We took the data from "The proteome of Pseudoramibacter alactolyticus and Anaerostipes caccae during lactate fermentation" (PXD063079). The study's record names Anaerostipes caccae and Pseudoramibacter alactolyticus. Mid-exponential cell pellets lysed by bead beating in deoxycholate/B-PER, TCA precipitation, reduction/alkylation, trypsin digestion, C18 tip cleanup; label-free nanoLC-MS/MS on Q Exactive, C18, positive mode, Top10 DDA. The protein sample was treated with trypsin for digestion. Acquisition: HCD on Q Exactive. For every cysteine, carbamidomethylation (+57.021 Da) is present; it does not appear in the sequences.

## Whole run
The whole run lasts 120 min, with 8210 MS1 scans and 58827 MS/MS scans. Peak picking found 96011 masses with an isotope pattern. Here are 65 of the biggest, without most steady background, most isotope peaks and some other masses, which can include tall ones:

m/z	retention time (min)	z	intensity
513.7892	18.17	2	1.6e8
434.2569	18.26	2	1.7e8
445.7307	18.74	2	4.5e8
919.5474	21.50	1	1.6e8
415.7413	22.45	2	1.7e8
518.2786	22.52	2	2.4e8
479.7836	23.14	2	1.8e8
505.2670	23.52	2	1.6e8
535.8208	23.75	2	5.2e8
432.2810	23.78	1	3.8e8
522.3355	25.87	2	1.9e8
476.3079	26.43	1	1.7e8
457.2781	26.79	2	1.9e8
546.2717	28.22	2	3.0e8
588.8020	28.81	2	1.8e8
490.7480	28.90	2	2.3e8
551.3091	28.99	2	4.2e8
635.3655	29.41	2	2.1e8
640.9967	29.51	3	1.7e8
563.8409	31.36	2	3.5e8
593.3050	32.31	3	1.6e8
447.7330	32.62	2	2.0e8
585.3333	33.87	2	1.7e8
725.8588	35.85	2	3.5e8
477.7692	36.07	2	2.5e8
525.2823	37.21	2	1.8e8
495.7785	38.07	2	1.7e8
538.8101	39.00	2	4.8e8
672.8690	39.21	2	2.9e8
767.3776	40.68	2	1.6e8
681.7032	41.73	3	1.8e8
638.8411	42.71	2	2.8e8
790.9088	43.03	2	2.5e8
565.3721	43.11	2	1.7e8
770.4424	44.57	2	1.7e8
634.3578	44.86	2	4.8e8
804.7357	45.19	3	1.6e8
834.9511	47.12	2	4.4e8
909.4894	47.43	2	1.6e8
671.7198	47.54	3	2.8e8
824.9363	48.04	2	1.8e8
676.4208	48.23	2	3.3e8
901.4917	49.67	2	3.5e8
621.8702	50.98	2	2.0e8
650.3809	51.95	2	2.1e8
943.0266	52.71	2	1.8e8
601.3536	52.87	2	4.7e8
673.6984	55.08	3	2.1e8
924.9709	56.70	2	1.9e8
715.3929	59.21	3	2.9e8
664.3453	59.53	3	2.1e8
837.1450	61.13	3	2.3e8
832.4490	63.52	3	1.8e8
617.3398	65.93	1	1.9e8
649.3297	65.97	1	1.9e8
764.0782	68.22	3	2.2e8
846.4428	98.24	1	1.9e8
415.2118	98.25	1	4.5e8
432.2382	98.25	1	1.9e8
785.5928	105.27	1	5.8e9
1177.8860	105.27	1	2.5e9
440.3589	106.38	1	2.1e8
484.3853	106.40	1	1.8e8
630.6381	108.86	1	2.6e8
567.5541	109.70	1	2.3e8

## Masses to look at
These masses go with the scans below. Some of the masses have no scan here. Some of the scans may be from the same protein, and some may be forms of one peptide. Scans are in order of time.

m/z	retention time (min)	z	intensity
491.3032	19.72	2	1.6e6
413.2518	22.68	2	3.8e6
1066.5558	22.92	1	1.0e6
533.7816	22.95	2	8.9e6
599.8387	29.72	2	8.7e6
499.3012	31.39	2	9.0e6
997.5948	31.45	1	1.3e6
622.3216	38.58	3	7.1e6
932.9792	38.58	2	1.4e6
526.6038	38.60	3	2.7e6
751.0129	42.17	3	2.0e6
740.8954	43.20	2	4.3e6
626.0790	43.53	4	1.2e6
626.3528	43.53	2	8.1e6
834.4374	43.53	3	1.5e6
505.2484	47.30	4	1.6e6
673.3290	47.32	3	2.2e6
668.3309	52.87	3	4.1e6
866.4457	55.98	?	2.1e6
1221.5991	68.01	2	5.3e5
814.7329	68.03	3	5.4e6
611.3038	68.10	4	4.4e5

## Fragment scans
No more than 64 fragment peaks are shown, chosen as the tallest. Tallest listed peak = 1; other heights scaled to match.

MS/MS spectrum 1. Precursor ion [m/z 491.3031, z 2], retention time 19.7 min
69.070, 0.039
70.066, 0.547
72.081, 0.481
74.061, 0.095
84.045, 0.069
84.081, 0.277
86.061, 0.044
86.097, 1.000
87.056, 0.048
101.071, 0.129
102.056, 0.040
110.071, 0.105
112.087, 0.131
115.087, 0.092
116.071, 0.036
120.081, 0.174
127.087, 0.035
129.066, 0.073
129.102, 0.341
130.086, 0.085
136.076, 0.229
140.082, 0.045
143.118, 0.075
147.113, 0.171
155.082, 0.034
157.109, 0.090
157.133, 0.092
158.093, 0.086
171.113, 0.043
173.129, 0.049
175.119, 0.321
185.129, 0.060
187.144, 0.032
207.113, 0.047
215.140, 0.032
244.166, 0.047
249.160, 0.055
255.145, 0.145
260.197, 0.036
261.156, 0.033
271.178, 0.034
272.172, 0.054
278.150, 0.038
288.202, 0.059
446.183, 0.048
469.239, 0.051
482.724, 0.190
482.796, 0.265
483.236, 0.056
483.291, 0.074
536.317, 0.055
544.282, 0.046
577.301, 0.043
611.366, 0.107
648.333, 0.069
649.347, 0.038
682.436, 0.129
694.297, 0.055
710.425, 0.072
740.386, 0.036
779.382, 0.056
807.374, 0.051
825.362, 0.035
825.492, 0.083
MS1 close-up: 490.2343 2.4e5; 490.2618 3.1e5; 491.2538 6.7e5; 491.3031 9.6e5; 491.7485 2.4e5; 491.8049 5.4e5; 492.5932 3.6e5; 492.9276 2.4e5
Explained peaks: 70.066 [imm P], 72.081 [imm V], 86.097 [imm L/I], 87.056 [imm N], 112.087 [imm R-NH3], 143.118 [int GI-CO], 157.109 [y(1)-H2O], 157.133 [int IA-CO], 158.093 [y(1)-NH3], 171.113 [int GI], 175.119 [y(1)], 185.129 [int IA], 249.160 [b(5)++], 255.145 [y(2)-NH3], 272.172 [y(2)], 482.796 [precursor-NH3++], 611.366 [b(6)], 682.436 [a(7)], 710.425 [b(7)], 825.492 [y(8)]
Interpretation: RGIAVNVPR
How sure: 0.99
Protein: Pyruvate:ferredoxin oxidoreductase (nifJ, E6MEU9, Pseudoramibacter alactolyticus)

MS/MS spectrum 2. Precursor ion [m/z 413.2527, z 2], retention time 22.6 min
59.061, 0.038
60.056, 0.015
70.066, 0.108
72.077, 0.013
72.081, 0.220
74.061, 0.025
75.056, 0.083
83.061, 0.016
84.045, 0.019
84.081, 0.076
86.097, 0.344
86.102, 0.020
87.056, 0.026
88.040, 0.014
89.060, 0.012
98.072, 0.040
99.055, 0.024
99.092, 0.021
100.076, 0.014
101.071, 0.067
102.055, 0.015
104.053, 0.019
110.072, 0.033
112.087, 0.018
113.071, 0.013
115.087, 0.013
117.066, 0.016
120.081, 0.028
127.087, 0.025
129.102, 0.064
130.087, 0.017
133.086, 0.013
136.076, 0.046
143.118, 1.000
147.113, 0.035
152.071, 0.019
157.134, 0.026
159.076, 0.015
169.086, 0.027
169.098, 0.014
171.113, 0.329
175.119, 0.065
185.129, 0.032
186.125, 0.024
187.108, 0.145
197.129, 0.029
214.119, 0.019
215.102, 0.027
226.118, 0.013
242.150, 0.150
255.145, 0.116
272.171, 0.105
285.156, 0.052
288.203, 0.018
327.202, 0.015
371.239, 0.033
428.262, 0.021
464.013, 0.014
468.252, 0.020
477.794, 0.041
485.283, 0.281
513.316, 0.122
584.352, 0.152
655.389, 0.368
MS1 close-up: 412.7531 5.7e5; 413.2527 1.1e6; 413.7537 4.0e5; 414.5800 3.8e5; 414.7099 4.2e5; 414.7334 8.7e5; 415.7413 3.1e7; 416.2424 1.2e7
Explained peaks: 70.066 [imm P], 72.081 [imm V], 86.097 [imm L/I], 87.056 [imm N], 112.087 [imm R-NH3], 143.118 [a(2)], 157.134 [int IA-CO], 171.113 [b(2)], 175.119 [y(1)], 185.129 [int IA], 186.125 [int VN-CO], 197.129 [int VP], 214.119 [int VN], 242.150 [b(3)], 255.145 [y(2)-NH3], 272.171 [y(2)], 285.156 [int AVN], 371.239 [y(3)], 468.252 [y(4)-NH3], 485.283 [y(4)], 584.352 [y(5)], 655.389 [y(6)]
Interpretation: GIAVNVPR
How sure: 0.99
Protein: Pyruvate:ferredoxin oxidoreductase (nifJ, E6MEU9, Pseudoramibacter alactolyticus)

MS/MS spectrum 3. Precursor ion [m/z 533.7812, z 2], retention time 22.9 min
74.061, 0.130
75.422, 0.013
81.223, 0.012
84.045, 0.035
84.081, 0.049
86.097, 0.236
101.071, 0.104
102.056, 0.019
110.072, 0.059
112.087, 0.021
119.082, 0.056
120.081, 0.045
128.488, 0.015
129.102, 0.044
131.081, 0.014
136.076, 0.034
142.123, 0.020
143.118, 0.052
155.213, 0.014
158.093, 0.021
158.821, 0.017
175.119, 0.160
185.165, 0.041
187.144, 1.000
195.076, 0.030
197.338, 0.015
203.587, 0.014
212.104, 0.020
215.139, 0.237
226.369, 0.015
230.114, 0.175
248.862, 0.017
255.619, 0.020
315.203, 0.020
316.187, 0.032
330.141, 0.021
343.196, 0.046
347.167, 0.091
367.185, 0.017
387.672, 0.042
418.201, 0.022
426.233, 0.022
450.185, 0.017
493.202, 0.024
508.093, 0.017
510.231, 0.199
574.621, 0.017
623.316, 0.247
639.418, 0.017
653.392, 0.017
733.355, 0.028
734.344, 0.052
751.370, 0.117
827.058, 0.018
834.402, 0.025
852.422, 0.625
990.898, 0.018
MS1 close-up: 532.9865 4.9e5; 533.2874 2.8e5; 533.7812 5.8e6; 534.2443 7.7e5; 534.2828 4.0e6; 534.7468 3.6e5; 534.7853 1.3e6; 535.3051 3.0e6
Explained peaks: 74.061 [a(1)], 84.045 [imm Q-NH3], 86.097 [imm L/I], 101.071 [imm Q], 112.087 [imm R-NH3], 136.076 [imm Y], 158.093 [y(1)-NH3], 175.119 [y(1)], 187.144 [a(2)], 212.104 [int TQ-H2O], 215.139 [b(2)], 230.114 [int TQ], 255.619 [y(4)++], 316.187 [b(3)], 330.141 [y(3)-NH3], 343.196 [int ITQ], 347.167 [y(3)], 367.185 [y(6)-H2O++], 418.201 [y(7)-NH3++], 426.233 [b(4)-H2O], 493.202 [y(4)-NH3], 510.231 [y(4)], 623.316 [y(5)], 734.344 [y(6)-NH3], 751.370 [y(6)], 852.422 [y(7)]
Interpretation: TITQLYGDR
How sure: 0.99
Protein: Pyruvate:ferredoxin oxidoreductase (nifJ, E6MEU9, Pseudoramibacter alactolyticus)

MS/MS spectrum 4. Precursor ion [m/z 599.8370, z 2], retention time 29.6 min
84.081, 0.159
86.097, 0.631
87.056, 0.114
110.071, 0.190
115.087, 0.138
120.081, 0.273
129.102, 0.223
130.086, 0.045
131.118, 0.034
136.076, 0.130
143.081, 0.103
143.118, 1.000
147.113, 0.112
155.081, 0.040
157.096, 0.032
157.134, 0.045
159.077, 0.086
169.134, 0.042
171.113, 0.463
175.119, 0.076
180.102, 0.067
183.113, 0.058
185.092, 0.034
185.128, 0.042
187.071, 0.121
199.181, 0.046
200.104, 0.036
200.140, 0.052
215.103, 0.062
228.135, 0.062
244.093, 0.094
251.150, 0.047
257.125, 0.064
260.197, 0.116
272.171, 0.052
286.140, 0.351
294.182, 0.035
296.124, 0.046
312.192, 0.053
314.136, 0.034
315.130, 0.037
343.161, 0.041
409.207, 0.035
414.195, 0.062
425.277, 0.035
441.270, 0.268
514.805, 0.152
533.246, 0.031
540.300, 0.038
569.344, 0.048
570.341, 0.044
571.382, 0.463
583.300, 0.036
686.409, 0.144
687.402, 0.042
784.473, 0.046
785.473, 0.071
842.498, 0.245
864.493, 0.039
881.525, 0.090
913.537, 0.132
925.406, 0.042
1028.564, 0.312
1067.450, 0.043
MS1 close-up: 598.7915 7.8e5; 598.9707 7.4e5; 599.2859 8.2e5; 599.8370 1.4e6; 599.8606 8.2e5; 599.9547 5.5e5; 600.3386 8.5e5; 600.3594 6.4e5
Explained peaks: 84.081 [imm K-NH3], 86.097 [imm L/I], 129.102 [y(1)-H2O], 130.086 [y(1)-NH3], 143.118 [a(2)], 147.113 [y(1)], 157.096 [int GV], 159.077 [int DA-CO], 171.113 [b(2)], 187.071 [int DA], 215.103 [int VD], 228.135 [int AGV], 244.093 [int DAG], 260.197 [y(2)], 286.140 [b(3)], 294.182 [int PTI-H2O], 296.124 [int DPT-H2O], 312.192 [int PTI], 314.136 [int DPT], 343.161 [int VDAG], 414.195 [b(5)], 425.277 [int PTIL], 571.382 [y(5)], 686.409 [y(6)], 785.473 [y(7)], 842.498 [y(8)], 913.537 [y(9)], 1028.564 [y(10)]
Interpretation: AVDAGVDPTILK
How sure: 0.99
Protein: Pyruvate:ferredoxin oxidoreductase (nifJ, E6MEU9, Pseudoramibacter alactolyticus)

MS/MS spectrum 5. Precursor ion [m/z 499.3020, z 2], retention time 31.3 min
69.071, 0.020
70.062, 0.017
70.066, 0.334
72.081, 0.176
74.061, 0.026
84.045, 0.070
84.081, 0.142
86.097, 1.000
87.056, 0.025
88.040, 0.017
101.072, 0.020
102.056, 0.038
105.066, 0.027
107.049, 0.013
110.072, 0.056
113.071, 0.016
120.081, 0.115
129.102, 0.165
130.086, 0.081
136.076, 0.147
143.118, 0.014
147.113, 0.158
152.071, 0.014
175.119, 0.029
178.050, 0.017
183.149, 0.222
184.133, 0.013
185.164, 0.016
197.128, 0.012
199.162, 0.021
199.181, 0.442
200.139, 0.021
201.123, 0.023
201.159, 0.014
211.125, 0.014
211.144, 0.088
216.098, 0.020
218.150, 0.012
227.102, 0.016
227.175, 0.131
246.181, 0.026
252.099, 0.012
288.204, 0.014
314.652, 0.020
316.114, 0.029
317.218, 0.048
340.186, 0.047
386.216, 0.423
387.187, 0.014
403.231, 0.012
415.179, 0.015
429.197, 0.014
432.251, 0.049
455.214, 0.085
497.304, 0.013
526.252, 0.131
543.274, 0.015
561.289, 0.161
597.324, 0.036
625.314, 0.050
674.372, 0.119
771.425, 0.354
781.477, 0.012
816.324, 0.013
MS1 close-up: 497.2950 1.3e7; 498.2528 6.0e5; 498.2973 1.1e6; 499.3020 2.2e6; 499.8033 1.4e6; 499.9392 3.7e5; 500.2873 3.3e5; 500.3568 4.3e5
Explained peaks: 70.066 [imm P], 72.081 [imm V], 84.045 [imm E-H2O], 84.081 [imm K-NH3], 86.097 [imm L/I], 88.040 [imm D], 102.056 [imm E], 129.102 [y(1)-H2O], 130.086 [y(1)-NH3], 147.113 [y(1)], 183.149 [int LP-CO], 199.181 [a(2)], 211.144 [int LP], 227.175 [b(2)], 246.181 [y(2)], 316.114 [int EDA], 317.218 [y(3)], 340.186 [int PIE], 386.216 [y(7)++], 415.179 [int EDAV], 429.197 [int IEDA], 455.214 [int PIED], 526.252 [int PIEDA], 543.274 [y(5)-H2O], 561.289 [y(5)], 674.372 [y(6)], 771.425 [y(7)]
Interpretation: ILPIEDAVK
How sure: 0.99
Protein: Pyruvate:ferredoxin oxidoreductase (nifJ, E6MEU9, Pseudoramibacter alactolyticus)

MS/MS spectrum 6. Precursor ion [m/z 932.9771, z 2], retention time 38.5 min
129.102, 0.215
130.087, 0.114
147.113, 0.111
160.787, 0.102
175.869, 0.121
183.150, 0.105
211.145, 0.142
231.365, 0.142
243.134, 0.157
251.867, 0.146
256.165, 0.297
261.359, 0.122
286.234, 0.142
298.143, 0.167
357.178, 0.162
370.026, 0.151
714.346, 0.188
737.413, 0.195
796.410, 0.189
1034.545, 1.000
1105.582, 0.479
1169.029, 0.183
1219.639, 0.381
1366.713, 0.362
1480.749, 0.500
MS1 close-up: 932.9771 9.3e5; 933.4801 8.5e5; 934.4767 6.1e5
Explained peaks: 129.102 [y(1)-H2O], 130.087 [y(1)-NH3], 147.113 [y(1)], 243.134 [int LE], 256.165 [b(3)], 357.178 [int LEN], 737.413 [y(6)], 1034.545 [y(9)], 1105.582 [y(10)], 1219.639 [y(11)], 1366.713 [y(12)], 1480.749 [y(13)]
Interpretation: AALENFNAPAELADKYK
How sure: 0.99
Protein: Pyruvate:ferredoxin oxidoreductase (nifJ, E6MEU9, Pseudoramibacter alactolyticus)

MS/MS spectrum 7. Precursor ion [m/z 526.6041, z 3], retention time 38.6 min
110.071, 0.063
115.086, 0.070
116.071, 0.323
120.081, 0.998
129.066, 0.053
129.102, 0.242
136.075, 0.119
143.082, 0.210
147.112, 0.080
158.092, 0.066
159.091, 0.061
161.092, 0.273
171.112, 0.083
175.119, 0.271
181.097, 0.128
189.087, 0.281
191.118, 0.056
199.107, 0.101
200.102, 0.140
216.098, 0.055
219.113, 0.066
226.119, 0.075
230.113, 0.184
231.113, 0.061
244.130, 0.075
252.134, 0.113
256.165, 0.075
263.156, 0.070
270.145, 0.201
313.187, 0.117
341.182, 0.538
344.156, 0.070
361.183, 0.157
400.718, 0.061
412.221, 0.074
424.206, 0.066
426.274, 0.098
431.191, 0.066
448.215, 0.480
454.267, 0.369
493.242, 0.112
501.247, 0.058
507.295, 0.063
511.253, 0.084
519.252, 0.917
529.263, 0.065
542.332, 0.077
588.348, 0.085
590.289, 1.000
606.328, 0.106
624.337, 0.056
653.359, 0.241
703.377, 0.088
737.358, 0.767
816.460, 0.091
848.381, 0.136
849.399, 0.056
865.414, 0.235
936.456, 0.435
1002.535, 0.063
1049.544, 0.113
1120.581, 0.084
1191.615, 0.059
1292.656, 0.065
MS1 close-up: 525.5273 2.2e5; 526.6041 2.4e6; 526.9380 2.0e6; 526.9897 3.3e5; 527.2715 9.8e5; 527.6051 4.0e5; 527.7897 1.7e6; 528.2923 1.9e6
Explained peaks: 115.086 [int AA-CO], 120.081 [imm F], 143.082 [int AA], 158.092 [y(1)-NH3], 161.092 [a(2)], 171.112 [int TP-CO], 175.119 [y(1)], 181.097 [y(3)++], 189.087 [b(2)], 191.118 [int FA-CO], 199.107 [int TP], 200.102 [int AQ], 216.098 [y(4)-NH3++], 219.113 [int FA], 226.119 [int TAA-H2O], 230.113 [int AAS], 244.130 [int TAA], 252.134 [int PTA-H2O], 256.165 [int AAI], 270.145 [int PTA], 313.187 [int IAQ], 341.182 [int PTAA], 344.156 [y(3)-NH3], 361.183 [y(3)], 424.206 [y(8)-H2O++], 431.191 [y(4)-NH3], 448.215 [y(4)], 454.267 [int PTAAI], 501.247 [y(5)-H2O], 511.253 [b(6)-H2O], 519.252 [y(5)], 529.263 [b(6)], 590.289 [y(6)], 624.337 [b(7)-H2O], 737.358 [y(7)], 865.414 [y(8)], 936.456 [y(9)], 1049.544 [y(10)], 1120.581 [y(11)], 1191.615 [y(12)], 1292.656 [y(13)]
Interpretation: STPTAAIAQFAASGER
How sure: 0.99
Protein: Pyruvate:ferredoxin oxidoreductase (nifJ, E6MEU9, Pseudoramibacter alactolyticus)

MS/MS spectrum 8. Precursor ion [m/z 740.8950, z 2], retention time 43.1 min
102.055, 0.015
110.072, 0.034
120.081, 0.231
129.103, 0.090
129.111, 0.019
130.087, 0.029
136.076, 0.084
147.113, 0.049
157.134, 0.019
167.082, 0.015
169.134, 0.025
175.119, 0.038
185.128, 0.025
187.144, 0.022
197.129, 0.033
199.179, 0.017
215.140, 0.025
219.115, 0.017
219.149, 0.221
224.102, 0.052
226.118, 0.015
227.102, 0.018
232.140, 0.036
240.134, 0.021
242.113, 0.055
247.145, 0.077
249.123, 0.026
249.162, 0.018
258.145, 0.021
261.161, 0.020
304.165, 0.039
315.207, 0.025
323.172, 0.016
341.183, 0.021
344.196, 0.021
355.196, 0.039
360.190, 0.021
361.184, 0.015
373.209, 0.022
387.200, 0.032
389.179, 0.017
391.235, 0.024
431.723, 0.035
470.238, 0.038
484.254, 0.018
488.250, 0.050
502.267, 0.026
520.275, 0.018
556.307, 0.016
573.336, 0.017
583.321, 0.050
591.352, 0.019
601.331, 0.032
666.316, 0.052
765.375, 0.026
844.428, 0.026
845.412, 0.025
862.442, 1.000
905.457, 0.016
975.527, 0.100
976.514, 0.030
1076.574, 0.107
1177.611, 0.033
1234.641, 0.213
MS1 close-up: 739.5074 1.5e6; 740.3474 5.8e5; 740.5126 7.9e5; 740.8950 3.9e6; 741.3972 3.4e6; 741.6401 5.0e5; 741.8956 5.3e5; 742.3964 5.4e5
Explained peaks: 102.055 [imm E], 120.081 [imm F], 169.134 [int PV-CO], 175.119 [y(1)], 187.144 [int TI-CO], 197.129 [int PV], 215.140 [int TI], 219.149 [a(2)], 232.140 [y(2)], 240.134 [int VGT-H2O], 247.145 [b(2)], 258.145 [int VGT], 304.165 [b(3)], 355.196 [int PVSA], 361.184 [y(3)], 373.209 [int GTTI], 387.200 [b(4)-H2O], 431.723 [y(8)++], 488.250 [b(5)-H2O], 502.267 [int PVSAF], 601.331 [b(6)-H2O], 666.316 [y(6)], 844.428 [y(8)-H2O], 845.412 [y(8)-NH3], 862.442 [y(8)], 975.527 [y(9)], 1076.574 [y(10)], 1177.611 [y(11)], 1234.641 [y(12)]
Interpretation: FVGTTIPVSAFEGR
How sure: 0.99
Protein: Pyruvate:ferredoxin oxidoreductase (nifJ, E6MEU9, Pseudoramibacter alactolyticus)

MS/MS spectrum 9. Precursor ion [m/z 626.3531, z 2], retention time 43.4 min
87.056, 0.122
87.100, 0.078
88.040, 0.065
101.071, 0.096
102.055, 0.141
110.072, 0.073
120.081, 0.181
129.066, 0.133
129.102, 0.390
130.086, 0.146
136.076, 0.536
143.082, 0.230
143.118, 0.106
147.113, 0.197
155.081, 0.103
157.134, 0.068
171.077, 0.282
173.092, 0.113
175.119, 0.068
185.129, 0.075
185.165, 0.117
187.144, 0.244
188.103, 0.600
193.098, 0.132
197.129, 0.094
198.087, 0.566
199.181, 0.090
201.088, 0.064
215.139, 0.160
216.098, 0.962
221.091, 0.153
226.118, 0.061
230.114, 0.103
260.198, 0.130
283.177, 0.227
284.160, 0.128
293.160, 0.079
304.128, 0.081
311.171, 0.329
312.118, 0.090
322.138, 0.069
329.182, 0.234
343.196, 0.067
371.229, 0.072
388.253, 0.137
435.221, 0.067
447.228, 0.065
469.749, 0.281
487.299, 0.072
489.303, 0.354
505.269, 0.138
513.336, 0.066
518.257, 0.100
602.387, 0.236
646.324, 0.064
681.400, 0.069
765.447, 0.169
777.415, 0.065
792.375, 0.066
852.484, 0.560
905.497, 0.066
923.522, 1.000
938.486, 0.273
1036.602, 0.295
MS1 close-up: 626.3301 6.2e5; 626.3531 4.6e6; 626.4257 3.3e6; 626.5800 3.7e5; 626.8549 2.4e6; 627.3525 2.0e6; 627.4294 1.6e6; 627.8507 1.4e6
Explained peaks: 87.056 [a(1)], 101.071 [imm Q], 129.102 [y(1)-H2O], 130.086 [y(1)-NH3], 136.076 [imm Y], 147.113 [y(1)], 157.134 [int IA-CO], 185.129 [int IA], 187.144 [int TI-CO], 188.103 [a(2)], 197.129 [int TI-H2O], 198.087 [b(2)-H2O], 215.139 [int TI], 216.098 [b(2)], 230.114 [int TQ], 260.198 [y(2)], 304.128 [int ASY-H2O], 311.171 [b(3)-H2O], 322.138 [int ASY], 329.182 [b(3)], 343.196 [int LTQ], 371.229 [y(3)-NH3], 388.253 [y(3)], 435.221 [int IASY], 489.303 [y(4)], 602.387 [y(5)], 765.447 [y(6)], 852.484 [y(7)], 923.522 [y(8)], 1036.602 [y(9)]
Interpretation: NTIASYLTQIK
How sure: 0.99
Protein: Pyruvate:ferredoxin oxidoreductase (nifJ, E6MEU9, Pseudoramibacter alactolyticus)

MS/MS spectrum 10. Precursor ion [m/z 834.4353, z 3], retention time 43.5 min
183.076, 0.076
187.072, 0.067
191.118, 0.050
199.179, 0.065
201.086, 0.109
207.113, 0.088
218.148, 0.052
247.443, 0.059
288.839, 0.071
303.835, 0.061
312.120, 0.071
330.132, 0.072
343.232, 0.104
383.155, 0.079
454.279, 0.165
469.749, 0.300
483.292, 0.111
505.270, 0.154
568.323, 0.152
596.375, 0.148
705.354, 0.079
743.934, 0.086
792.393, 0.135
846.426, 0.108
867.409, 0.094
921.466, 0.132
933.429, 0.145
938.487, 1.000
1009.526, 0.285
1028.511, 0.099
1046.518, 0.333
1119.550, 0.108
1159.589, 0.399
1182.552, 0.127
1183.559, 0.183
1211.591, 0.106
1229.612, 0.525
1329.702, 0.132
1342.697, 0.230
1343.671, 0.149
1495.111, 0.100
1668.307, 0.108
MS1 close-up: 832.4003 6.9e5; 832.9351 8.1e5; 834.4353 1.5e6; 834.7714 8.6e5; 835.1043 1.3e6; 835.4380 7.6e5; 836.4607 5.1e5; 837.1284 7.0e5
Explained peaks: 183.076 [b(2)-H2O], 201.086 [b(2)], 312.120 [b(3)-H2O], 330.132 [b(3)], 383.155 [b(4)-H2O], 454.279 [y(4)], 469.749 [y(8)++], 505.270 [y(9)++], 568.323 [y(5)], 921.466 [y(8)-NH3], 933.429 [b(9)], 938.487 [y(8)], 1009.526 [y(9)], 1028.511 [b(10)-H2O], 1046.518 [b(10)], 1159.589 [b(11)], 1229.612 [y(11)], 1329.702 [b(13)], 1342.697 [y(12)]
Interpretation: EAEAYKGPSLIIGYAPCINHGIK
How sure: 0.99
Protein: Pyruvate:ferredoxin oxidoreductase (nifJ, E6MEU9, Pseudoramibacter alactolyticus)

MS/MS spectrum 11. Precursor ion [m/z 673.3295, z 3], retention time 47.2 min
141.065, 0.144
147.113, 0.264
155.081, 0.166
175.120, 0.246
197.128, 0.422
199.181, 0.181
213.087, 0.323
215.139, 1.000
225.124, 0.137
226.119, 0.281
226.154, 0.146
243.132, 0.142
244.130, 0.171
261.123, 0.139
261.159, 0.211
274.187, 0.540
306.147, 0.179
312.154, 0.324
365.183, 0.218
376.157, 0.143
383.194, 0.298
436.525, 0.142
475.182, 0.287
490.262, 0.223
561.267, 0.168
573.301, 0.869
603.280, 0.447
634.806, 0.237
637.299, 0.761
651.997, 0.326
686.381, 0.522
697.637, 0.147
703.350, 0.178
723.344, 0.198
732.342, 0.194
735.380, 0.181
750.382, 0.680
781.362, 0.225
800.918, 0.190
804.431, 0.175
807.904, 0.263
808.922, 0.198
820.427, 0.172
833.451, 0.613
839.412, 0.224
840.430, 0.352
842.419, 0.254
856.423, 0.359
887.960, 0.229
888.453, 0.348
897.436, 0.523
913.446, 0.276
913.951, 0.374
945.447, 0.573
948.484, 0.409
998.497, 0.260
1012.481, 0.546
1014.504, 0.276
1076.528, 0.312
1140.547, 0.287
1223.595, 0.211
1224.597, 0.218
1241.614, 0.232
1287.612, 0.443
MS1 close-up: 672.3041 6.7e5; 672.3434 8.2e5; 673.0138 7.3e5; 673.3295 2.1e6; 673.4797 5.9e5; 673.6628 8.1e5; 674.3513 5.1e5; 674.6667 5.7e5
Explained peaks: 175.120 [y(1)], 226.154 [b(2)], 274.187 [y(2)], 475.182 [int PDFD], 490.262 [y(4)], 561.267 [b(9)++], 573.301 [y(5)-CH4SO], 603.280 [b(5)], 634.806 [b(10)++], 637.299 [y(5)], 651.997 [precursor-CH4SO+++], 686.381 [y(6)-CH4SO], 750.382 [y(6)], 833.451 [y(7)-CH4SO], 839.412 [y(13)++], 897.436 [y(7)], 913.446 [y(15)-CH4SO++], 913.951 [y(15)-CH4SO++ isotope], 945.447 [y(15)++], 948.484 [y(8)-CH4SO], 1012.481 [y(8)], 1140.547 [y(9)], 1287.612 [y(10)]
Interpretation: KPDFDKFQDFIM(ox)SEVR
How sure: 0.99
Protein: Pyruvate:ferredoxin oxidoreductase (nifJ, E6MEU9, Pseudoramibacter alactolyticus)

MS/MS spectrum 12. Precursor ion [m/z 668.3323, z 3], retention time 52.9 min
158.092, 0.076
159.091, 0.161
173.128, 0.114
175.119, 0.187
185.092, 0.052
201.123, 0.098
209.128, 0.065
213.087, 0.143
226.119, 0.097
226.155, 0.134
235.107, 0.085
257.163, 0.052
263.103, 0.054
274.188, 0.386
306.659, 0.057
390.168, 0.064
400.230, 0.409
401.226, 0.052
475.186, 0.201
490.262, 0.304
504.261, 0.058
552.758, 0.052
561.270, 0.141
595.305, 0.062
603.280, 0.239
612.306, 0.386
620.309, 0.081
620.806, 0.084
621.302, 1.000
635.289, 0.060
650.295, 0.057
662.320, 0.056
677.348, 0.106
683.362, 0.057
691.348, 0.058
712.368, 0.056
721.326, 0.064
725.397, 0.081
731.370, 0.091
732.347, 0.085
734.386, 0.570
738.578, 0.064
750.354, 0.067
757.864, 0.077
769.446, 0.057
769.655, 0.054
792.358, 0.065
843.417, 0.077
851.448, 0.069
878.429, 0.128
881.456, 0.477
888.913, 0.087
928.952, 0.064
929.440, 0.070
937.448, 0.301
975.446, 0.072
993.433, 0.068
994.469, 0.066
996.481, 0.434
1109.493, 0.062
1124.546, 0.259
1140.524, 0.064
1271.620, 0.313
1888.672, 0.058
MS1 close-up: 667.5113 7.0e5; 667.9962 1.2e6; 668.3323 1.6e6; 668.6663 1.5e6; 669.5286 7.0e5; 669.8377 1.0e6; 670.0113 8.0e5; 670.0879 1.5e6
Explained peaks: 158.092 [y(1)-NH3], 175.119 [y(1)], 185.092 [int PD-CO], 209.128 [b(2)-NH3], 213.087 [int PD], 226.155 [b(2)], 235.107 [int DF-CO], 257.163 [y(2)-NH3], 263.103 [int DF], 274.188 [y(2)], 475.186 [int PDFD], 490.262 [y(4)], 552.758 [b(9)-NH3++], 561.270 [b(9)++], 603.280 [b(5)], 621.302 [y(5)], 662.320 [precursor-NH3+++], 691.348 [b(11)++], 731.370 [b(6)], 734.386 [y(6)], 757.864 [y(12)++], 878.429 [b(7)], 881.456 [y(7)], 888.913 [y(14)++], 937.448 [y(15)++], 996.481 [y(8)], 1124.546 [y(9)], 1271.620 [y(10)]
Interpretation: KPDFDKFQDFIMSEVR as its M+1 isotope
How sure: 0.99
Protein: Pyruvate:ferredoxin oxidoreductase (nifJ, E6MEU9, Pseudoramibacter alactolyticus)

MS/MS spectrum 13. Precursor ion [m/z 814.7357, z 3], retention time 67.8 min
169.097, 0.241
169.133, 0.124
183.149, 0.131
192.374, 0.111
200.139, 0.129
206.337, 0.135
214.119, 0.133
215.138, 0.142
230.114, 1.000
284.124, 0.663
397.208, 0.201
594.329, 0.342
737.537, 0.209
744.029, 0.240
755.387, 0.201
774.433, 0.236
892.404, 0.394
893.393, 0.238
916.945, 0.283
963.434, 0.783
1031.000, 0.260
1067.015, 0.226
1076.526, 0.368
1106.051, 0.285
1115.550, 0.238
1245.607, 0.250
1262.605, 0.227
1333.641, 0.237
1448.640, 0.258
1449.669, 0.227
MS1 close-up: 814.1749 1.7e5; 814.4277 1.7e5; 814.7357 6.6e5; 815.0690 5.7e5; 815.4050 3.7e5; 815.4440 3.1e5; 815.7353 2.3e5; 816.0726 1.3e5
Explained peaks: 169.097 [int AP], 214.119 [b(3)], 230.114 [y(5)-H2O++], 284.124 [int PAD], 397.208 [int PADL], 892.404 [y(9)], 916.945 [y(18)++], 963.434 [y(10)], 1031.000 [y(20)++], 1076.526 [y(11)], 1262.605 [y(12)], 1333.641 [y(13)]
Interpretation: AAAPADLAEAIDAWIAGKDDGDASK
How sure: 0.90
Protein: Pyruvate:ferredoxin oxidoreductase (nifJ, E6MEU9, Pseudoramibacter alactolyticus)

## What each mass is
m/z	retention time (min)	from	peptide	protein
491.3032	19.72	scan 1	RGIAVNVPR	nifJ
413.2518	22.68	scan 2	GIAVNVPR	nifJ
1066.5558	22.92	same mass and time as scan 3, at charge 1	TITQLYGDR	nifJ
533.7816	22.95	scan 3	TITQLYGDR	nifJ
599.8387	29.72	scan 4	AVDAGVDPTILK	nifJ
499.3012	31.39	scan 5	ILPIEDAVK	nifJ
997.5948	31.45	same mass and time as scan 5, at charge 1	ILPIEDAVK	nifJ
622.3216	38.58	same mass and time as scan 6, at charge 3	AALENFNAPAELADKYK	nifJ
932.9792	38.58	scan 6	AALENFNAPAELADKYK	nifJ
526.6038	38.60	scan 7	STPTAAIAQFAASGER	nifJ
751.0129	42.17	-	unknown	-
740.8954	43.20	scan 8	FVGTTIPVSAFEGR	nifJ
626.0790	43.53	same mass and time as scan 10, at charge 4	EAEAYKGPSLIIGYAPCINHGIK	nifJ
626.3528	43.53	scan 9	NTIASYLTQIK	nifJ
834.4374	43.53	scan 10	EAEAYKGPSLIIGYAPCINHGIK	nifJ
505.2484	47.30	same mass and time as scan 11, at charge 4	KPDFDKFQDFIM(ox)SEVR	nifJ
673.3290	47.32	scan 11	KPDFDKFQDFIM(ox)SEVR	nifJ
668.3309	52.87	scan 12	KPDFDKFQDFIMSEVR as its M+1 isotope	nifJ
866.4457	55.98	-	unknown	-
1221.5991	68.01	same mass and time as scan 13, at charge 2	AAAPADLAEAIDAWIAGKDDGDASK	nifJ
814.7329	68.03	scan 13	AAAPADLAEAIDAWIAGKDDGDASK	nifJ
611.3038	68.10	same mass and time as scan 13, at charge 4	AAAPADLAEAIDAWIAGKDDGDASK	nifJ

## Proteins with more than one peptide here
- Scans 1, 2, 3, 4, 5, 6, 7, 8, 9, 10, 11, 12 and 13: 12 peptides of Pyruvate:ferredoxin oxidoreductase (nifJ, E6MEU9, Pseudoramibacter alactolyticus). These scans cover residues 576-584, 608-619, 654-667, 682-690, 829-837, 894-929, 937-953, 1014-1029, 1065-1087 and 1125-1140 of its 1175 residues.